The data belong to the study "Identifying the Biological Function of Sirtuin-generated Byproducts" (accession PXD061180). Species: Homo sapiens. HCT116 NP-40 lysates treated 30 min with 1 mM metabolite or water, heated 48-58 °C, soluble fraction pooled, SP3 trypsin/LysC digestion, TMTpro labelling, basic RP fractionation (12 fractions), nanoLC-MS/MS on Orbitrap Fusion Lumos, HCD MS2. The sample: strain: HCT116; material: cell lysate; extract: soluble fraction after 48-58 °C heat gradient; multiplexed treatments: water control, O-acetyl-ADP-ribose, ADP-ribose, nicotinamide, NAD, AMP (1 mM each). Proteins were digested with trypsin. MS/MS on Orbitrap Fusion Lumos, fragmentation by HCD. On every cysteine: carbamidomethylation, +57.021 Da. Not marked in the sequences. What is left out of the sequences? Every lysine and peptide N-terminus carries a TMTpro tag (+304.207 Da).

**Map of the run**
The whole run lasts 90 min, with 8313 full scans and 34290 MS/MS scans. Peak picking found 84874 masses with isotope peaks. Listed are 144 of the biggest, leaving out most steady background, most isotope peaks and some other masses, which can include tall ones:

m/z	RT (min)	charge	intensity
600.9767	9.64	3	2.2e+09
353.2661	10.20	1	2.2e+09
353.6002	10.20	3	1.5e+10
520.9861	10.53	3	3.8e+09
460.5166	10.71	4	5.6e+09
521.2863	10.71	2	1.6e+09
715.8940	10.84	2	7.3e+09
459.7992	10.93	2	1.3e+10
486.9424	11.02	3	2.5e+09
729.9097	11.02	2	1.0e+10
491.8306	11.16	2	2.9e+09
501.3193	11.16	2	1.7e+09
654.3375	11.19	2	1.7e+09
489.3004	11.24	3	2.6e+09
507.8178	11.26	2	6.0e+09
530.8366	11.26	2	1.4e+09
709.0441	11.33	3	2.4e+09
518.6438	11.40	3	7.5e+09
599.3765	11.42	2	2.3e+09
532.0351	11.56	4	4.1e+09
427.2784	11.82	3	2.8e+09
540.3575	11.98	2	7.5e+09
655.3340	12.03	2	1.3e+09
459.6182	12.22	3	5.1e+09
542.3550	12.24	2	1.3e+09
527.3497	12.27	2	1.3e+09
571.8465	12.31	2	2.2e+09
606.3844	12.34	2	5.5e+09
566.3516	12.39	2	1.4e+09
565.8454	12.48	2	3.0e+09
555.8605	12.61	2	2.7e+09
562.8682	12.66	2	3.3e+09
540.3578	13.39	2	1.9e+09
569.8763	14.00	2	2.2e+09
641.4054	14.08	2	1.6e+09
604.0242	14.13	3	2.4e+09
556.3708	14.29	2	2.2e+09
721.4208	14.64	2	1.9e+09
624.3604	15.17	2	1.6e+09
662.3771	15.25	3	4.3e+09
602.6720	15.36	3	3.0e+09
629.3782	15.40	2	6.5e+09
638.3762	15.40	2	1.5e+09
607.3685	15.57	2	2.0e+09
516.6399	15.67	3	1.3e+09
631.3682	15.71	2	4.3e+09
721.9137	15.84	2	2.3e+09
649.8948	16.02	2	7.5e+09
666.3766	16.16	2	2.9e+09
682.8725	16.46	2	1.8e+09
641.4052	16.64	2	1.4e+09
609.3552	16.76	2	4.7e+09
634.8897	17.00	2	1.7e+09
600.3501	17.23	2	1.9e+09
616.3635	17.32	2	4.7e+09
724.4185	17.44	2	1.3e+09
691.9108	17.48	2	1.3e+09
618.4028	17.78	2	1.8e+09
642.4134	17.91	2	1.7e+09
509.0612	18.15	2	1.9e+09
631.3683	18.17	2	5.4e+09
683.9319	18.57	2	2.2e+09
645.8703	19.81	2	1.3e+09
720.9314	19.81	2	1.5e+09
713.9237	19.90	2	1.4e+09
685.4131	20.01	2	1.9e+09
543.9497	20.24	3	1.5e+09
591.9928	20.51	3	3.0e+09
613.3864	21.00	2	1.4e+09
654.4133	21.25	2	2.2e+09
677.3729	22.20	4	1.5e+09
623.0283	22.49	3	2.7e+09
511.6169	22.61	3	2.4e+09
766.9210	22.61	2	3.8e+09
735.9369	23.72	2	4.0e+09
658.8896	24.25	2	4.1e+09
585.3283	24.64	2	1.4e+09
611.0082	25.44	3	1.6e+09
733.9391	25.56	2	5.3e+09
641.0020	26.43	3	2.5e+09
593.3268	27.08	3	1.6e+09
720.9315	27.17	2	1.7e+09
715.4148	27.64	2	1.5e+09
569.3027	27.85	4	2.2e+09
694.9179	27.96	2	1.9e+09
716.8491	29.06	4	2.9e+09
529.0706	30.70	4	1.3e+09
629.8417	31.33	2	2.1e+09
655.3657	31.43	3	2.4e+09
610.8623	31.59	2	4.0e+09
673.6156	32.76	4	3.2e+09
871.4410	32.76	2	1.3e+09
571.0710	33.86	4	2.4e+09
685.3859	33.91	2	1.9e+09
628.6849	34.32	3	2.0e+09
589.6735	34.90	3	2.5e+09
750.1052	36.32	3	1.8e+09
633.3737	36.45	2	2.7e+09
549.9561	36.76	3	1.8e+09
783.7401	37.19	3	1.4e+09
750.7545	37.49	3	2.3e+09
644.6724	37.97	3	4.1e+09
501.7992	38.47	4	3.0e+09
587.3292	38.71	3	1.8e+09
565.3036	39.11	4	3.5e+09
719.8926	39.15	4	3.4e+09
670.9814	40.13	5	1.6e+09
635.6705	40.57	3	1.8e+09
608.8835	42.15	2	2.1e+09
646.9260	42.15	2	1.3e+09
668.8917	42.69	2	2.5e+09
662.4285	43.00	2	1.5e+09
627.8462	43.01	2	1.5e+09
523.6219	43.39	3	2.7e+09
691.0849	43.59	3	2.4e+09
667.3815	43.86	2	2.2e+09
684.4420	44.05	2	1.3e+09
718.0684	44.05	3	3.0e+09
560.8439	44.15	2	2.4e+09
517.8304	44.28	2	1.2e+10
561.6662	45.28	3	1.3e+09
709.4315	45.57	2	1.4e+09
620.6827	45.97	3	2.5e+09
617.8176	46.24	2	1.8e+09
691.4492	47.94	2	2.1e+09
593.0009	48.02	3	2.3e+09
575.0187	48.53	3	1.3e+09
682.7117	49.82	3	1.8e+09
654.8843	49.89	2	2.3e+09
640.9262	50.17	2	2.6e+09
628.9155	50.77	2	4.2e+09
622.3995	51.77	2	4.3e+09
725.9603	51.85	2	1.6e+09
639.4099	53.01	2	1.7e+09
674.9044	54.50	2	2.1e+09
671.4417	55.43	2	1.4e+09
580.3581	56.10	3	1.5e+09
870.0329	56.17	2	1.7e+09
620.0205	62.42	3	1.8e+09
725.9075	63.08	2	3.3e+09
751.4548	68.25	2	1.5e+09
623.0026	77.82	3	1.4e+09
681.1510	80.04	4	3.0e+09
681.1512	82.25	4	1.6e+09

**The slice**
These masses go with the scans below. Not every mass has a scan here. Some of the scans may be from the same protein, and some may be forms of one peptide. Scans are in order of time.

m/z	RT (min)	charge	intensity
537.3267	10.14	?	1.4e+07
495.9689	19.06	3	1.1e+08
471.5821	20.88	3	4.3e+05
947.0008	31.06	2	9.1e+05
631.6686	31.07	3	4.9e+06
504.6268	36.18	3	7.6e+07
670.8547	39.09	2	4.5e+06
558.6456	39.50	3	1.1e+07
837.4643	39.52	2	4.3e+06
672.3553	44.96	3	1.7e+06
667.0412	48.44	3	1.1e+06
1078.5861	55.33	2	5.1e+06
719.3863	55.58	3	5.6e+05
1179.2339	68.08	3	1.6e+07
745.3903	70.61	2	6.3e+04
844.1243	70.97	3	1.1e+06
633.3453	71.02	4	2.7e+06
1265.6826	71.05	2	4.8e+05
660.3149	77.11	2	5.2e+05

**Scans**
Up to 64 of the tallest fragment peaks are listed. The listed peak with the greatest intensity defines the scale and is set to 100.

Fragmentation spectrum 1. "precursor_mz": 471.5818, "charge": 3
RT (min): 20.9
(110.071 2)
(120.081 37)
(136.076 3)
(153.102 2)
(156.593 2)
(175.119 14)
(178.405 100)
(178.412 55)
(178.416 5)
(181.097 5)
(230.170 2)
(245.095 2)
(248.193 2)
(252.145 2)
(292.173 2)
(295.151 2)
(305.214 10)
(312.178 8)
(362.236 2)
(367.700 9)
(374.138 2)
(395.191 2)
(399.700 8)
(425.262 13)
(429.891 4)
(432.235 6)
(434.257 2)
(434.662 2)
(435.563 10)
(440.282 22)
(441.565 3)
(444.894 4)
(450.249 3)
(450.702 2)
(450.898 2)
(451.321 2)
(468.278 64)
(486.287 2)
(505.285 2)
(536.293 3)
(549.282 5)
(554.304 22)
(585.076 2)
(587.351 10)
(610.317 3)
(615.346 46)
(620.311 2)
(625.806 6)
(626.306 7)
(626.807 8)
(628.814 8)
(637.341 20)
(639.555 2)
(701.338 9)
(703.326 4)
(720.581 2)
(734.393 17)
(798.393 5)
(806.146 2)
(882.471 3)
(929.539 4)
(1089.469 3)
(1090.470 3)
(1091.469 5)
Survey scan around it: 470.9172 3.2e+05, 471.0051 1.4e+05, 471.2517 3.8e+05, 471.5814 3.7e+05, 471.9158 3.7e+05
Candidate: YFPM[Oxidation]ELHR
Confidence: almost certain
Peak annotations: {"imm. H": 110.071, "imm. F": 120.081, "imm. Y": 136.076, "y2²⁺": 156.593, "y1": 175.119, "internal PM[Oxidation]": 245.095, "y2-NH3": 295.151, "intact tag": 305.214, "y2": 312.178, "y6-CH4SO²⁺": 367.700, "internal PM[Oxidation]E": 374.138, "y6²⁺": 399.700, "y3": 425.262, "a1": 440.282, "prec-CH4SO³⁺": 450.249, "b1": 468.278, "y4-H2O": 536.293, "y4": 554.304, "a2": 587.351, "b2": 615.346, "y5-CH4SO": 637.341, "y5": 701.338, "y6-CH4SO": 734.393, "y6": 798.393}

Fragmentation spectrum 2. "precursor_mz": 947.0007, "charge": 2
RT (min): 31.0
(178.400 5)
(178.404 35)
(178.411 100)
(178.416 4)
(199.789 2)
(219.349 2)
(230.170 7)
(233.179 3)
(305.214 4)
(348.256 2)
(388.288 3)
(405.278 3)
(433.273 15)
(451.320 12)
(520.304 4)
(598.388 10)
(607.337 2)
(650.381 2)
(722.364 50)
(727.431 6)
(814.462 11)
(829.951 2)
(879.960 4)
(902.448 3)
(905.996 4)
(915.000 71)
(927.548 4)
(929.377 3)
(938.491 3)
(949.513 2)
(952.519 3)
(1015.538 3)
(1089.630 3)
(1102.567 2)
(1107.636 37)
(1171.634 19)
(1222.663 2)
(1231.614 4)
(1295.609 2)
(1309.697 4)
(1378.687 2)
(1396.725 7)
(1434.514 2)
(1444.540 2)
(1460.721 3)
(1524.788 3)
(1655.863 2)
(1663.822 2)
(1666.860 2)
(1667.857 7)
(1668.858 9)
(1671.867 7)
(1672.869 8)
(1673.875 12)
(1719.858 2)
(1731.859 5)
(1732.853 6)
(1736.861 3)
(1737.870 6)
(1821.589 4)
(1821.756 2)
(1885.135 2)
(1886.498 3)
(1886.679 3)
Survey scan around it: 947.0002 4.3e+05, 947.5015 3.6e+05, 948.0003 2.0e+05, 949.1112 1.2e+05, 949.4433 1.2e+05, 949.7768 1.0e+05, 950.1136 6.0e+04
Candidate: QSSDPM[Oxidation]LSEFK
Confidence: almost certain
Peak annotations: {"intact tag": 305.214, "a1": 405.278, "b1": 433.273, "y1": 451.320, "b2": 520.304, "y2": 598.388, "b3": 607.337, "b4": 722.364, "y3": 727.431, "y4": 814.462, "b6-CH4SO": 902.448, "prec-CH4SO²⁺": 915.000, "y5": 927.548, "prec-NH3²⁺": 938.491, "b7-CH4SO": 1015.538, "b8-CH4SO": 1102.567, "y7-CH4SO": 1107.636, "y7": 1171.634, "y8-CH4SO": 1222.663, "b9-CH4SO": 1231.614, "b9": 1295.609, "y9-CH4SO": 1309.697, "b10-CH4SO": 1378.687, "y10-CH4SO": 1396.725, "y10": 1460.721}

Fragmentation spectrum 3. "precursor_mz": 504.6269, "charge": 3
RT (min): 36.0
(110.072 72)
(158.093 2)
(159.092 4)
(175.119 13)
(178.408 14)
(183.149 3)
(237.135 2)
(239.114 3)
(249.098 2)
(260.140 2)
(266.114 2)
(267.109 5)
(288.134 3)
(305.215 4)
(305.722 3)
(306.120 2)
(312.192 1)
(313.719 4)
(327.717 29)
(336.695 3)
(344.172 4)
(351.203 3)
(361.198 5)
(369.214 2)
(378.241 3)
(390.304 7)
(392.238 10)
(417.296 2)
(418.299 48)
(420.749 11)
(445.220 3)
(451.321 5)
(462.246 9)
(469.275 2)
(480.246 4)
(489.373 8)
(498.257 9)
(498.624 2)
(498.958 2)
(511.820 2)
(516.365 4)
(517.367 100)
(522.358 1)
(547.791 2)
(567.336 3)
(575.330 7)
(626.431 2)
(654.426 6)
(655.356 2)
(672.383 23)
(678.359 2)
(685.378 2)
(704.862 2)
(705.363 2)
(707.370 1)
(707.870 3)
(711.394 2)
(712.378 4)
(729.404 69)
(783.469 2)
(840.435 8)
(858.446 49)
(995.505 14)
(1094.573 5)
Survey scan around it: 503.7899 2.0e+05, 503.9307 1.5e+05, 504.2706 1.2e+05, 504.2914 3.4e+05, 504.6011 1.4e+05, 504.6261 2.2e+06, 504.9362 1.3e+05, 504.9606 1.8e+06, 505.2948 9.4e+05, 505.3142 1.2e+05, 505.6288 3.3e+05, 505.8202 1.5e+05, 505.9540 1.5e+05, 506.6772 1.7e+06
Candidate: LVHEGPLTWR
Confidence: almost certain
Peak annotations: {"imm. H": 110.072, "y1-NH3": 158.093, "imm. W": 159.092, "y1": 175.119, "internal VH": 237.135, "internal HE-CO": 239.114, "internal HE-H2O": 249.098, "internal TW-CO": 260.140, "internal HE": 267.109, "internal TW": 288.134, "intact tag": 305.215, "internal PLT": 312.192, "b3²⁺": 327.717, "y5²⁺": 336.695, "y2-NH3": 344.172, "y2": 361.198, "internal GPLT": 369.214, "a1": 390.304, "b4²⁺": 392.238, "b1": 418.299, "b5²⁺": 420.749, "y3-NH3": 445.220, "y3": 462.246, "b6²⁺": 469.275, "a2": 489.373, "y8²⁺": 498.257, "prec-H2O³⁺": 498.624, "prec-H2O³⁺ M+1": 498.958, "b2": 517.367, "y9²⁺": 547.791, "b8-H2O²⁺": 567.336, "y4": 575.330, "a3": 626.431, "b3": 654.426, "y5-NH3": 655.356, "y5": 672.383, "y6-H2O": 711.394, "y6-NH3": 712.378, "y6": 729.404, "b4": 783.469, "y7-H2O": 840.435, "y7": 858.446, "y8": 995.505, "y9": 1094.573}

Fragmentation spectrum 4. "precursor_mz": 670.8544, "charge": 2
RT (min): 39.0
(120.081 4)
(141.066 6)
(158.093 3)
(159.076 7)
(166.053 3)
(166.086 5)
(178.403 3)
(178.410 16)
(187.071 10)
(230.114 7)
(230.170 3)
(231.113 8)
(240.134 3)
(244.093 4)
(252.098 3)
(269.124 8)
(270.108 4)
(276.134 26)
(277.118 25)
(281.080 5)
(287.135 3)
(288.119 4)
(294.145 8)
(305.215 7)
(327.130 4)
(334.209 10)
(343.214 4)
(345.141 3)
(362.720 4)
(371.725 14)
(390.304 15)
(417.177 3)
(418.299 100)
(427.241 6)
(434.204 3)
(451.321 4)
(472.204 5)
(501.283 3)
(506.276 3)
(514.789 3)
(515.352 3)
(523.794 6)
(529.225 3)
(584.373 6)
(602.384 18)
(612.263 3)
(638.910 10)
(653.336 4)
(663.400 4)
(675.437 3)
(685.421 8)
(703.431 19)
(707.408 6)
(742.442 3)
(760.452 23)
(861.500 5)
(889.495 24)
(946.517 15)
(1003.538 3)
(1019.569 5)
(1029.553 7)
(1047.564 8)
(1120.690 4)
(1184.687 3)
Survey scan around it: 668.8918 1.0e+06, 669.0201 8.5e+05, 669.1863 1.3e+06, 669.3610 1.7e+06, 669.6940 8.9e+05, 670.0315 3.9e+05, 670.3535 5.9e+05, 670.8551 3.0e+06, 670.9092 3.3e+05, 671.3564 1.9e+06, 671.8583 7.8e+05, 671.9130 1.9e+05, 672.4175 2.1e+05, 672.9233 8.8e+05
Candidate: LPSTGEGTQF
Confidence: almost certain
Peak annotations: {"imm. F": 120.081, "internal TG-H2O": 141.066, "internal TG": 159.076, "y1": 166.086, "internal GE": 187.071, "internal TQ": 230.114, "internal GEG": 244.093, "internal GTQ-H2O": 269.124, "internal TGE-H2O": 270.108, "y2-H2O": 276.134, "y2-NH3": 277.118, "internal GTQ": 287.135, "internal TGE": 288.119, "y2": 294.145, "intact tag": 305.215, "internal TGEG": 345.141, "a1": 390.304, "b1": 418.299, "y4-H2O": 434.204, "internal PSTGE": 472.204, "b2": 515.352, "internal PSTGEG": 529.225, "b3-H2O": 584.373, "b3": 602.384, "a4": 675.437, "b4-H2O": 685.421, "b4": 703.431, "b5-H2O": 742.442, "b5": 760.452, "a6": 861.500, "b6": 889.495, "b7": 946.517, "a8": 1019.569, "b8-H2O": 1029.553, "b8": 1047.564}

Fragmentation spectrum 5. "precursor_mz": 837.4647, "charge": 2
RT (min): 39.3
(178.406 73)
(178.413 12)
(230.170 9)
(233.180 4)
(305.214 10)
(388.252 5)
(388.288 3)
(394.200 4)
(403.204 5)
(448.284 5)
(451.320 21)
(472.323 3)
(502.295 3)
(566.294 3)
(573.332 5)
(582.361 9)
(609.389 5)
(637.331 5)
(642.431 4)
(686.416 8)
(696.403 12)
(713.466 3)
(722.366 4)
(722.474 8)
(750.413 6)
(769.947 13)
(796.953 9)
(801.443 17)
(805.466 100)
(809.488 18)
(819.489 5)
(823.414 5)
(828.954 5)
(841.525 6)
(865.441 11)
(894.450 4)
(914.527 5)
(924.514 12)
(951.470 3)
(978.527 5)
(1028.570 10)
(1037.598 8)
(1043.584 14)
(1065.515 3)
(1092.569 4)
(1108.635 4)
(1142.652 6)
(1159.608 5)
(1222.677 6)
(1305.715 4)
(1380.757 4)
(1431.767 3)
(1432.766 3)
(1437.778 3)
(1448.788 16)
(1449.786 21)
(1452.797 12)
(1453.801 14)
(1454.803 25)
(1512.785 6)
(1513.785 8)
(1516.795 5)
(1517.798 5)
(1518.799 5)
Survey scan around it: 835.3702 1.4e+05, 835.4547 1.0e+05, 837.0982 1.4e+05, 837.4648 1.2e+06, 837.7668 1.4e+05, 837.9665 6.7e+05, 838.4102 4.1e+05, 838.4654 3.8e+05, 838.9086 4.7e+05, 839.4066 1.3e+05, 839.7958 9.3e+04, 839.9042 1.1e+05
Candidate: M[Oxidation]NALDLNMK
Confidence: almost certain
Peak annotations: {"intact tag": 305.214, "y1": 451.320, "b2-CH4SO": 502.295, "b2": 566.294, "b3-CH4SO": 573.332, "y2": 582.361, "b3": 637.331, "b4-CH4SO": 686.416, "y3": 696.403, "b4": 750.413, "b5-CH4SO": 801.443, "prec-CH4SO²⁺": 805.466, "y4": 809.488, "prec-NH3²⁺": 828.954, "b5": 865.441, "b6-CH4SO": 914.527, "y5": 924.514, "b6": 978.527, "b7-CH4SO": 1028.570, "y6": 1037.598, "b7": 1092.569, "y7": 1108.635, "b8-CH4SO": 1159.608, "y8": 1222.677}

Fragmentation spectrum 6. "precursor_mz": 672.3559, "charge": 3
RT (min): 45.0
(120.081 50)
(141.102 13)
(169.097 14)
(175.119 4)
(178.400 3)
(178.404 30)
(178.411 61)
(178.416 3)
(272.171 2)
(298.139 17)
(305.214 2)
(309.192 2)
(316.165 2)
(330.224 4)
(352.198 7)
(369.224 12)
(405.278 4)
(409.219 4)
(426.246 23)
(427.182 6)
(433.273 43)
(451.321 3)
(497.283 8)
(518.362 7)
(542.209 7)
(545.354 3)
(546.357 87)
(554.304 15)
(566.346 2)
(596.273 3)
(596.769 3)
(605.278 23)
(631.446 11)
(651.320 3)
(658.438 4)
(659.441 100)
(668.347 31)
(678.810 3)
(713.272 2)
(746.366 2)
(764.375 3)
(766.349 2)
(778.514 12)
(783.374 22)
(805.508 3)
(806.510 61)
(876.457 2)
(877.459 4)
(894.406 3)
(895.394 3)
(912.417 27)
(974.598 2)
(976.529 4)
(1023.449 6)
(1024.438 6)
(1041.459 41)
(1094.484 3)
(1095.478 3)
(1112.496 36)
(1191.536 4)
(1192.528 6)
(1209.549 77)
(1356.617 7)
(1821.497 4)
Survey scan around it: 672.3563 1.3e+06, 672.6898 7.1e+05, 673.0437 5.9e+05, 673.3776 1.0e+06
Candidate: QLLFPAEEDNGAGPPR
Confidence: almost certain
Peak annotations: {"imm. F": 120.081, "internal PA-CO": 141.102, "internal PA": 169.097, "y1": 175.119, "y2": 272.171, "internal PAE": 298.139, "intact tag": 305.214, "internal FPA": 316.165, "y3-NH3": 352.198, "y3": 369.224, "a1": 405.278, "y4-NH3": 409.219, "y4": 426.246, "internal PAEE": 427.182, "b1": 433.273, "y5": 497.283, "a2": 518.362, "internal PAEED": 542.209, "b2": 546.357, "y6": 554.304, "y12-H2O²⁺": 596.273, "y12-NH3²⁺": 596.769, "y12²⁺": 605.278, "a3": 631.446, "y7-NH3": 651.320, "b3": 659.441, "y7": 668.347, "y13²⁺": 678.810, "y8-NH3": 766.349, "a4": 778.514, "y8": 783.374, "b4": 806.510, "y9-H2O": 894.406, "y9-NH3": 895.394, "y9": 912.417, "b6": 974.598, "y10-H2O": 1023.449, "y10-NH3": 1024.438, "y10": 1041.459, "y11-H2O": 1094.484, "y11-NH3": 1095.478, "y11": 1112.496, "y12-H2O": 1191.536, "y12-NH3": 1192.528, "y12": 1209.549, "y13": 1356.617}

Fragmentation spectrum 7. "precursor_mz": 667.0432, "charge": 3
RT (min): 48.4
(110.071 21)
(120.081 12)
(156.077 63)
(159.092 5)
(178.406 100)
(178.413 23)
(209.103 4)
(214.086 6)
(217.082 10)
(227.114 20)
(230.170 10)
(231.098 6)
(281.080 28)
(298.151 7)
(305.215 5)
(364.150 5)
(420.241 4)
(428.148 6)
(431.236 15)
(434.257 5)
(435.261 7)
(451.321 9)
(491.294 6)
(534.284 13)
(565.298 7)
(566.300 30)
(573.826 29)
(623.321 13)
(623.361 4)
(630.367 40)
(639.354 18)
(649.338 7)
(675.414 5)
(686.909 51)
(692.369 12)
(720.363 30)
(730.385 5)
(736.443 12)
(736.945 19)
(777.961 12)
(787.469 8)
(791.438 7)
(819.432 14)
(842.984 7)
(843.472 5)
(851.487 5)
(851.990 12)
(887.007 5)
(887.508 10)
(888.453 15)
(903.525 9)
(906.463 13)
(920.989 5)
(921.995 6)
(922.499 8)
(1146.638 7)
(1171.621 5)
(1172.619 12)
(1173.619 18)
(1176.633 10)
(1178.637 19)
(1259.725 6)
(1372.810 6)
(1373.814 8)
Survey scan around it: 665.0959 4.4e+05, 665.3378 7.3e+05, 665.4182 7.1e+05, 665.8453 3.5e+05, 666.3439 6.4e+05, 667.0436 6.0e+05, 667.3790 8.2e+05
Candidate: RQEVISELLVTEAAH
Confidence: almost certain
Peak annotations: {"imm. H": 110.071, "y1": 156.077, "y2-H2O": 209.103, "y2": 227.114, "y3": 298.151, "intact tag": 305.215, "b7²⁺": 573.826, "b8²⁺": 630.367, "b9²⁺": 686.909, "b10²⁺": 736.443, "b10²⁺ M+1": 736.945, "b11-H2O²⁺": 777.961, "b12²⁺": 851.487, "b13²⁺": 887.007, "b13²⁺ M+1": 887.508, "b7": 1146.638, "b8": 1259.725, "b9": 1372.810, "b9 M+1": 1373.814}

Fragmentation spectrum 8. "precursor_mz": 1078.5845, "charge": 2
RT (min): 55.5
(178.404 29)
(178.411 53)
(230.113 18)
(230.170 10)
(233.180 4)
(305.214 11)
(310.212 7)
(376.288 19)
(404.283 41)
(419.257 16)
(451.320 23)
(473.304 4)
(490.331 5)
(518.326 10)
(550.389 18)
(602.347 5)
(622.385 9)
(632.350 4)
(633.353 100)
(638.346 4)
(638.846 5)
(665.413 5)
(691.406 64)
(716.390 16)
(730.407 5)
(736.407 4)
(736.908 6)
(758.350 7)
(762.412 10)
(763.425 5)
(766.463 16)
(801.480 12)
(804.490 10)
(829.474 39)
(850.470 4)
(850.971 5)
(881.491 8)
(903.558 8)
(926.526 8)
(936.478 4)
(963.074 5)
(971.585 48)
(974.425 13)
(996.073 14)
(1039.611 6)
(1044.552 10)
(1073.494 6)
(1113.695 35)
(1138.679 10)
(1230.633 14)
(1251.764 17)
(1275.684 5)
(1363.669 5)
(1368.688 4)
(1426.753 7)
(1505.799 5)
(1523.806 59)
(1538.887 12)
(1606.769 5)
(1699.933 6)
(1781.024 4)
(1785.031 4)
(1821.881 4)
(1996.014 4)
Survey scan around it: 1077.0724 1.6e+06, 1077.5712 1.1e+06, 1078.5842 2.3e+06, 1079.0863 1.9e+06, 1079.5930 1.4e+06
Candidate: NVDPPVWYDTDVK
Confidence: almost certain
Peak annotations: {"intact tag": 305.214, "b1": 419.257, "y1": 451.320, "a2": 490.331, "b2": 518.326, "y2": 550.389, "b3": 633.353, "y3": 665.413, "b4": 730.407, "internal PPVWYD": 758.350, "y10²⁺": 762.412, "y4": 766.463, "y5": 881.491, "b6": 926.526, "y6": 1044.552, "y7": 1230.633, "y9": 1426.753, "y10-H2O": 1505.799, "y10": 1523.806, "b11": 1606.769}

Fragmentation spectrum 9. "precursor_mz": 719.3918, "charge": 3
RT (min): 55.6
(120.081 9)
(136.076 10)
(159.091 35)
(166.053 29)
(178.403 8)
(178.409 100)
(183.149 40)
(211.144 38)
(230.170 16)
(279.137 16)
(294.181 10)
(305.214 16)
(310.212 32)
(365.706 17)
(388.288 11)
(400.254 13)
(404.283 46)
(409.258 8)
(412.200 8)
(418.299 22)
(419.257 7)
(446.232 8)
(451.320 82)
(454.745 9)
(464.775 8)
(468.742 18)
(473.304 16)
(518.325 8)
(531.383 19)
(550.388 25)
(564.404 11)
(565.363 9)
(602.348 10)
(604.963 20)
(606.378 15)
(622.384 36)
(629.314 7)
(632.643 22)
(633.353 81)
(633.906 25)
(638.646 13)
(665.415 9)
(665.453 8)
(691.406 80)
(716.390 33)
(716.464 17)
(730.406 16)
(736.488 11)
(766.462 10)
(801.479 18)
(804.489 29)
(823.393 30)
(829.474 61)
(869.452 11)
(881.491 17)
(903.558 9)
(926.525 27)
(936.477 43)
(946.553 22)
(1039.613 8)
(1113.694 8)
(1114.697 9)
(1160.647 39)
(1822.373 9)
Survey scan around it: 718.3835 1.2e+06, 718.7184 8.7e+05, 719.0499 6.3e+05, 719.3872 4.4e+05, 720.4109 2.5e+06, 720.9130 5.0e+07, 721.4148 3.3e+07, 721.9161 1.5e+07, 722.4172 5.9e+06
The same neutral mass as scan 8, in a different charge state and at about the same time. The peaks in common include that scan's b3, b4, b6, y1, y2, y3, y4 and y5.
Candidate: NVDPPVWYDTDVK
Confidence: almost certain
Peak annotations: {"imm. Y": 136.076, "imm. W": 159.091, "internal PPV": 294.181, "intact tag": 305.214, "b1": 419.257, "y1": 451.320, "b2": 518.325, "y2": 550.388, "b3": 633.353, "y3": 665.415, "b4": 730.406, "y4": 766.462, "y12²⁺": 869.452, "y5": 881.491, "b6": 926.525}

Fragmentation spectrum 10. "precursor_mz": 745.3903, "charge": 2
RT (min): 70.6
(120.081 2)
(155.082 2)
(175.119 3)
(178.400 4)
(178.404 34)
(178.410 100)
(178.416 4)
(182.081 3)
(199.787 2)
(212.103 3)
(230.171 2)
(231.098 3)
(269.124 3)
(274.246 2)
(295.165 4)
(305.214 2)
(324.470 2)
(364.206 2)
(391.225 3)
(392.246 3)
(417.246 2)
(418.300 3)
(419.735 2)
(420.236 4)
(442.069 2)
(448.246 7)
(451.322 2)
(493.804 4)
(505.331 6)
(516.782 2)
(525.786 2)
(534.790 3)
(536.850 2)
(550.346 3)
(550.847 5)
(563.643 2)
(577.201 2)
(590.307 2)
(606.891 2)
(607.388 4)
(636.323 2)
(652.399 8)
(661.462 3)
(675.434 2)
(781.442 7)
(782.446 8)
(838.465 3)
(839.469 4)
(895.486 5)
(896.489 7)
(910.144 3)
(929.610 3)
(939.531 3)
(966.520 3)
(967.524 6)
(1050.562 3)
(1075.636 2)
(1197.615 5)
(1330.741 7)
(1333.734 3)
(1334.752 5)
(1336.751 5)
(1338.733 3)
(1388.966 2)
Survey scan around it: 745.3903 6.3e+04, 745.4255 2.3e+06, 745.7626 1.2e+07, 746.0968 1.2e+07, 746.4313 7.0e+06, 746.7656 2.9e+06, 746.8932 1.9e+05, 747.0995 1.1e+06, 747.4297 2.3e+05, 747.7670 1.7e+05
Candidate: no confident match

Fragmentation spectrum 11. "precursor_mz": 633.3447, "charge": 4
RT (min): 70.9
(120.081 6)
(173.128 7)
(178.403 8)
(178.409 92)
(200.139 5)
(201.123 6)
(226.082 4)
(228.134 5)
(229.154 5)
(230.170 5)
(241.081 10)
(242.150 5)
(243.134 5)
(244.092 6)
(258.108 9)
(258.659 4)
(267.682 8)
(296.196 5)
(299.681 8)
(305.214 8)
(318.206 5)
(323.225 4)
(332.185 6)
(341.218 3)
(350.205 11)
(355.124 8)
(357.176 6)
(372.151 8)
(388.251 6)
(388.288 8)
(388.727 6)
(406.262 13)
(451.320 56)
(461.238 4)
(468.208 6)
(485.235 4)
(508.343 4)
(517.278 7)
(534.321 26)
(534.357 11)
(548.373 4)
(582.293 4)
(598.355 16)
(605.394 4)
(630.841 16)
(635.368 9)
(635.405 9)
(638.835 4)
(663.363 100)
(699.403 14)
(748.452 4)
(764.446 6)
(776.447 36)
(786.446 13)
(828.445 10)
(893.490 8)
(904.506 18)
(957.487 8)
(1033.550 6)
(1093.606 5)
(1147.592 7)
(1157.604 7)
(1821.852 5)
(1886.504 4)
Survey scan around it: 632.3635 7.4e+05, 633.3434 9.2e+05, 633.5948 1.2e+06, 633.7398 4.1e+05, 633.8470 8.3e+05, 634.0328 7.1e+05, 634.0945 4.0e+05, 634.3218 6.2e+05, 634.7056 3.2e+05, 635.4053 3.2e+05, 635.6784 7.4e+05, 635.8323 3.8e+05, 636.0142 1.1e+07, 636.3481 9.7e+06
Candidate: TQEIQENLLSLEETM[Oxidation]K
Confidence: almost certain
Peak annotations: {"internal LS-CO": 173.128, "internal NL-CO": 200.139, "internal LS": 201.123, "internal EN-H2O": 226.082, "internal NL": 228.134, "internal IQ": 242.150, "internal EI": 243.134, "internal EN": 244.092, "internal QE": 258.108, "y2-CH4SO²⁺": 267.682, "y2²⁺": 299.681, "intact tag": 305.214, "y3-CH4SO²⁺": 318.206, "internal NLL": 341.218, "y3²⁺": 350.205, "internal ENL": 357.176, "internal QEN": 372.151, "b1": 406.262, "y1": 451.320, "internal IQEN": 485.235, "b2": 534.321, "y2-CH4SO": 534.357, "y2": 598.355, "a3": 635.368, "y3-CH4SO": 635.405, "b3": 663.363, "y3": 699.403, "a4": 748.452, "y4-CH4SO": 764.446, "b4": 776.447, "y4": 828.445, "y5-CH4SO": 893.490, "b5": 904.506, "y5": 957.487, "b6": 1033.550, "y7-CH4SO": 1093.606, "b7": 1147.592, "y7": 1157.604}

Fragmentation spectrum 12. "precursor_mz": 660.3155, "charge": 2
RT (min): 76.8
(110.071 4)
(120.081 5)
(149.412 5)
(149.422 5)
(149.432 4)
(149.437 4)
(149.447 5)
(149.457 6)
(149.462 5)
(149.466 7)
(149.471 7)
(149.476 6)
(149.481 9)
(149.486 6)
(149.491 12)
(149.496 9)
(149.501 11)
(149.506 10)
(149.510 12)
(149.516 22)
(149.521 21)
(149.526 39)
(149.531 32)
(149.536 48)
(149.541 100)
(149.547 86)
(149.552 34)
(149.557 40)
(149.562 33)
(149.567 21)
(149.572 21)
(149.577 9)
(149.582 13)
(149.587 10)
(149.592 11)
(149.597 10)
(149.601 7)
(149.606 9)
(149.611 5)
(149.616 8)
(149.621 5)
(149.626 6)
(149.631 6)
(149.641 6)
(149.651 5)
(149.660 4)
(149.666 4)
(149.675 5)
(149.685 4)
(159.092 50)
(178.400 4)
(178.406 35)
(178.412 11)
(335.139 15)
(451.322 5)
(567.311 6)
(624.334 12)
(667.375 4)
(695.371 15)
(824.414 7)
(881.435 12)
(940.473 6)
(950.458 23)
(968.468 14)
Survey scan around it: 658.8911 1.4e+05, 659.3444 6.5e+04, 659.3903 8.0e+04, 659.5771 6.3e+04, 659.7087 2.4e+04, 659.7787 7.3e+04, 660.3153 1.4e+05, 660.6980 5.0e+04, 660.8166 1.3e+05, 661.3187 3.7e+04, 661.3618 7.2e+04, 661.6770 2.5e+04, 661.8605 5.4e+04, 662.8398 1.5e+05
Candidate: FDGAEGSWF
Confidence: more likely than not
Peak annotations: {"imm. F": 120.081, "imm. W": 159.092, "b2": 567.311, "b3": 624.334, "a4": 667.375, "b4": 695.371, "b5": 824.414, "b6": 881.435, "a7": 940.473, "b7-H2O": 950.458, "b7": 968.468}

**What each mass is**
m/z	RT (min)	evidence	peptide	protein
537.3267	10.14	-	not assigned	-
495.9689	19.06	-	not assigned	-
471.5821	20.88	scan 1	YFPM[Oxidation]ELHR	HMOX2
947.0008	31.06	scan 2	QSSDPM[Oxidation]LSEFK	ARHGEF1
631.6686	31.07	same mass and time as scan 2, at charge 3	QSSDPM[Oxidation]LSEFK	ARHGEF1
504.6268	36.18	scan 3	LVHEGPLTWR	ARHGEF1
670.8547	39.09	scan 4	LPSTGEGTQF	HMOX2
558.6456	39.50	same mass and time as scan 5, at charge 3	M[Oxidation]NALDLNMK	HMOX2
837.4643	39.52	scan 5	M[Oxidation]NALDLNMK	HMOX2
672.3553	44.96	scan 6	QLLFPAEEDNGAGPPR	ARHGEF1
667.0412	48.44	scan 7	RQEVISELLVTEAAH	ARHGEF1
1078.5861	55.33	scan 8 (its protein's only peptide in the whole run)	NVDPPVWYDTDVK	HID1 (rests on one peptide)
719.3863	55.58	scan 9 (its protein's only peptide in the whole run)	NVDPPVWYDTDVK	HID1 (rests on one peptide)
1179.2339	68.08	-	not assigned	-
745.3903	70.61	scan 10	not assigned	-
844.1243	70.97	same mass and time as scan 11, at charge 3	TQEIQENLLSLEETM[Oxidation]K	ARHGEF1
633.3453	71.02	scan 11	TQEIQENLLSLEETM[Oxidation]K	ARHGEF1
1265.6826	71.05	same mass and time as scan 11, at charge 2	TQEIQENLLSLEETM[Oxidation]K	ARHGEF1
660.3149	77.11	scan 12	FDGAEGSWF (uncertain)	ARHGEF1, if the peptide is right

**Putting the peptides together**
- Scans 1, 4 and 5: 3 peptides of Heme oxygenase 2 (HMOX2, P30519). These scans cover residues 98-105, 177-186 and 206-214 of its 316 residues.
- Scans 2, 3, 6, 7 and 11: 5 peptides of Rho guanine nucleotide exchange factor 1 (ARHGEF1, Q92888). These scans cover residues 417-431, 629-639, 648-657, 836-851 and 867-882 of its 912 residues. Scan 12 may belong here too.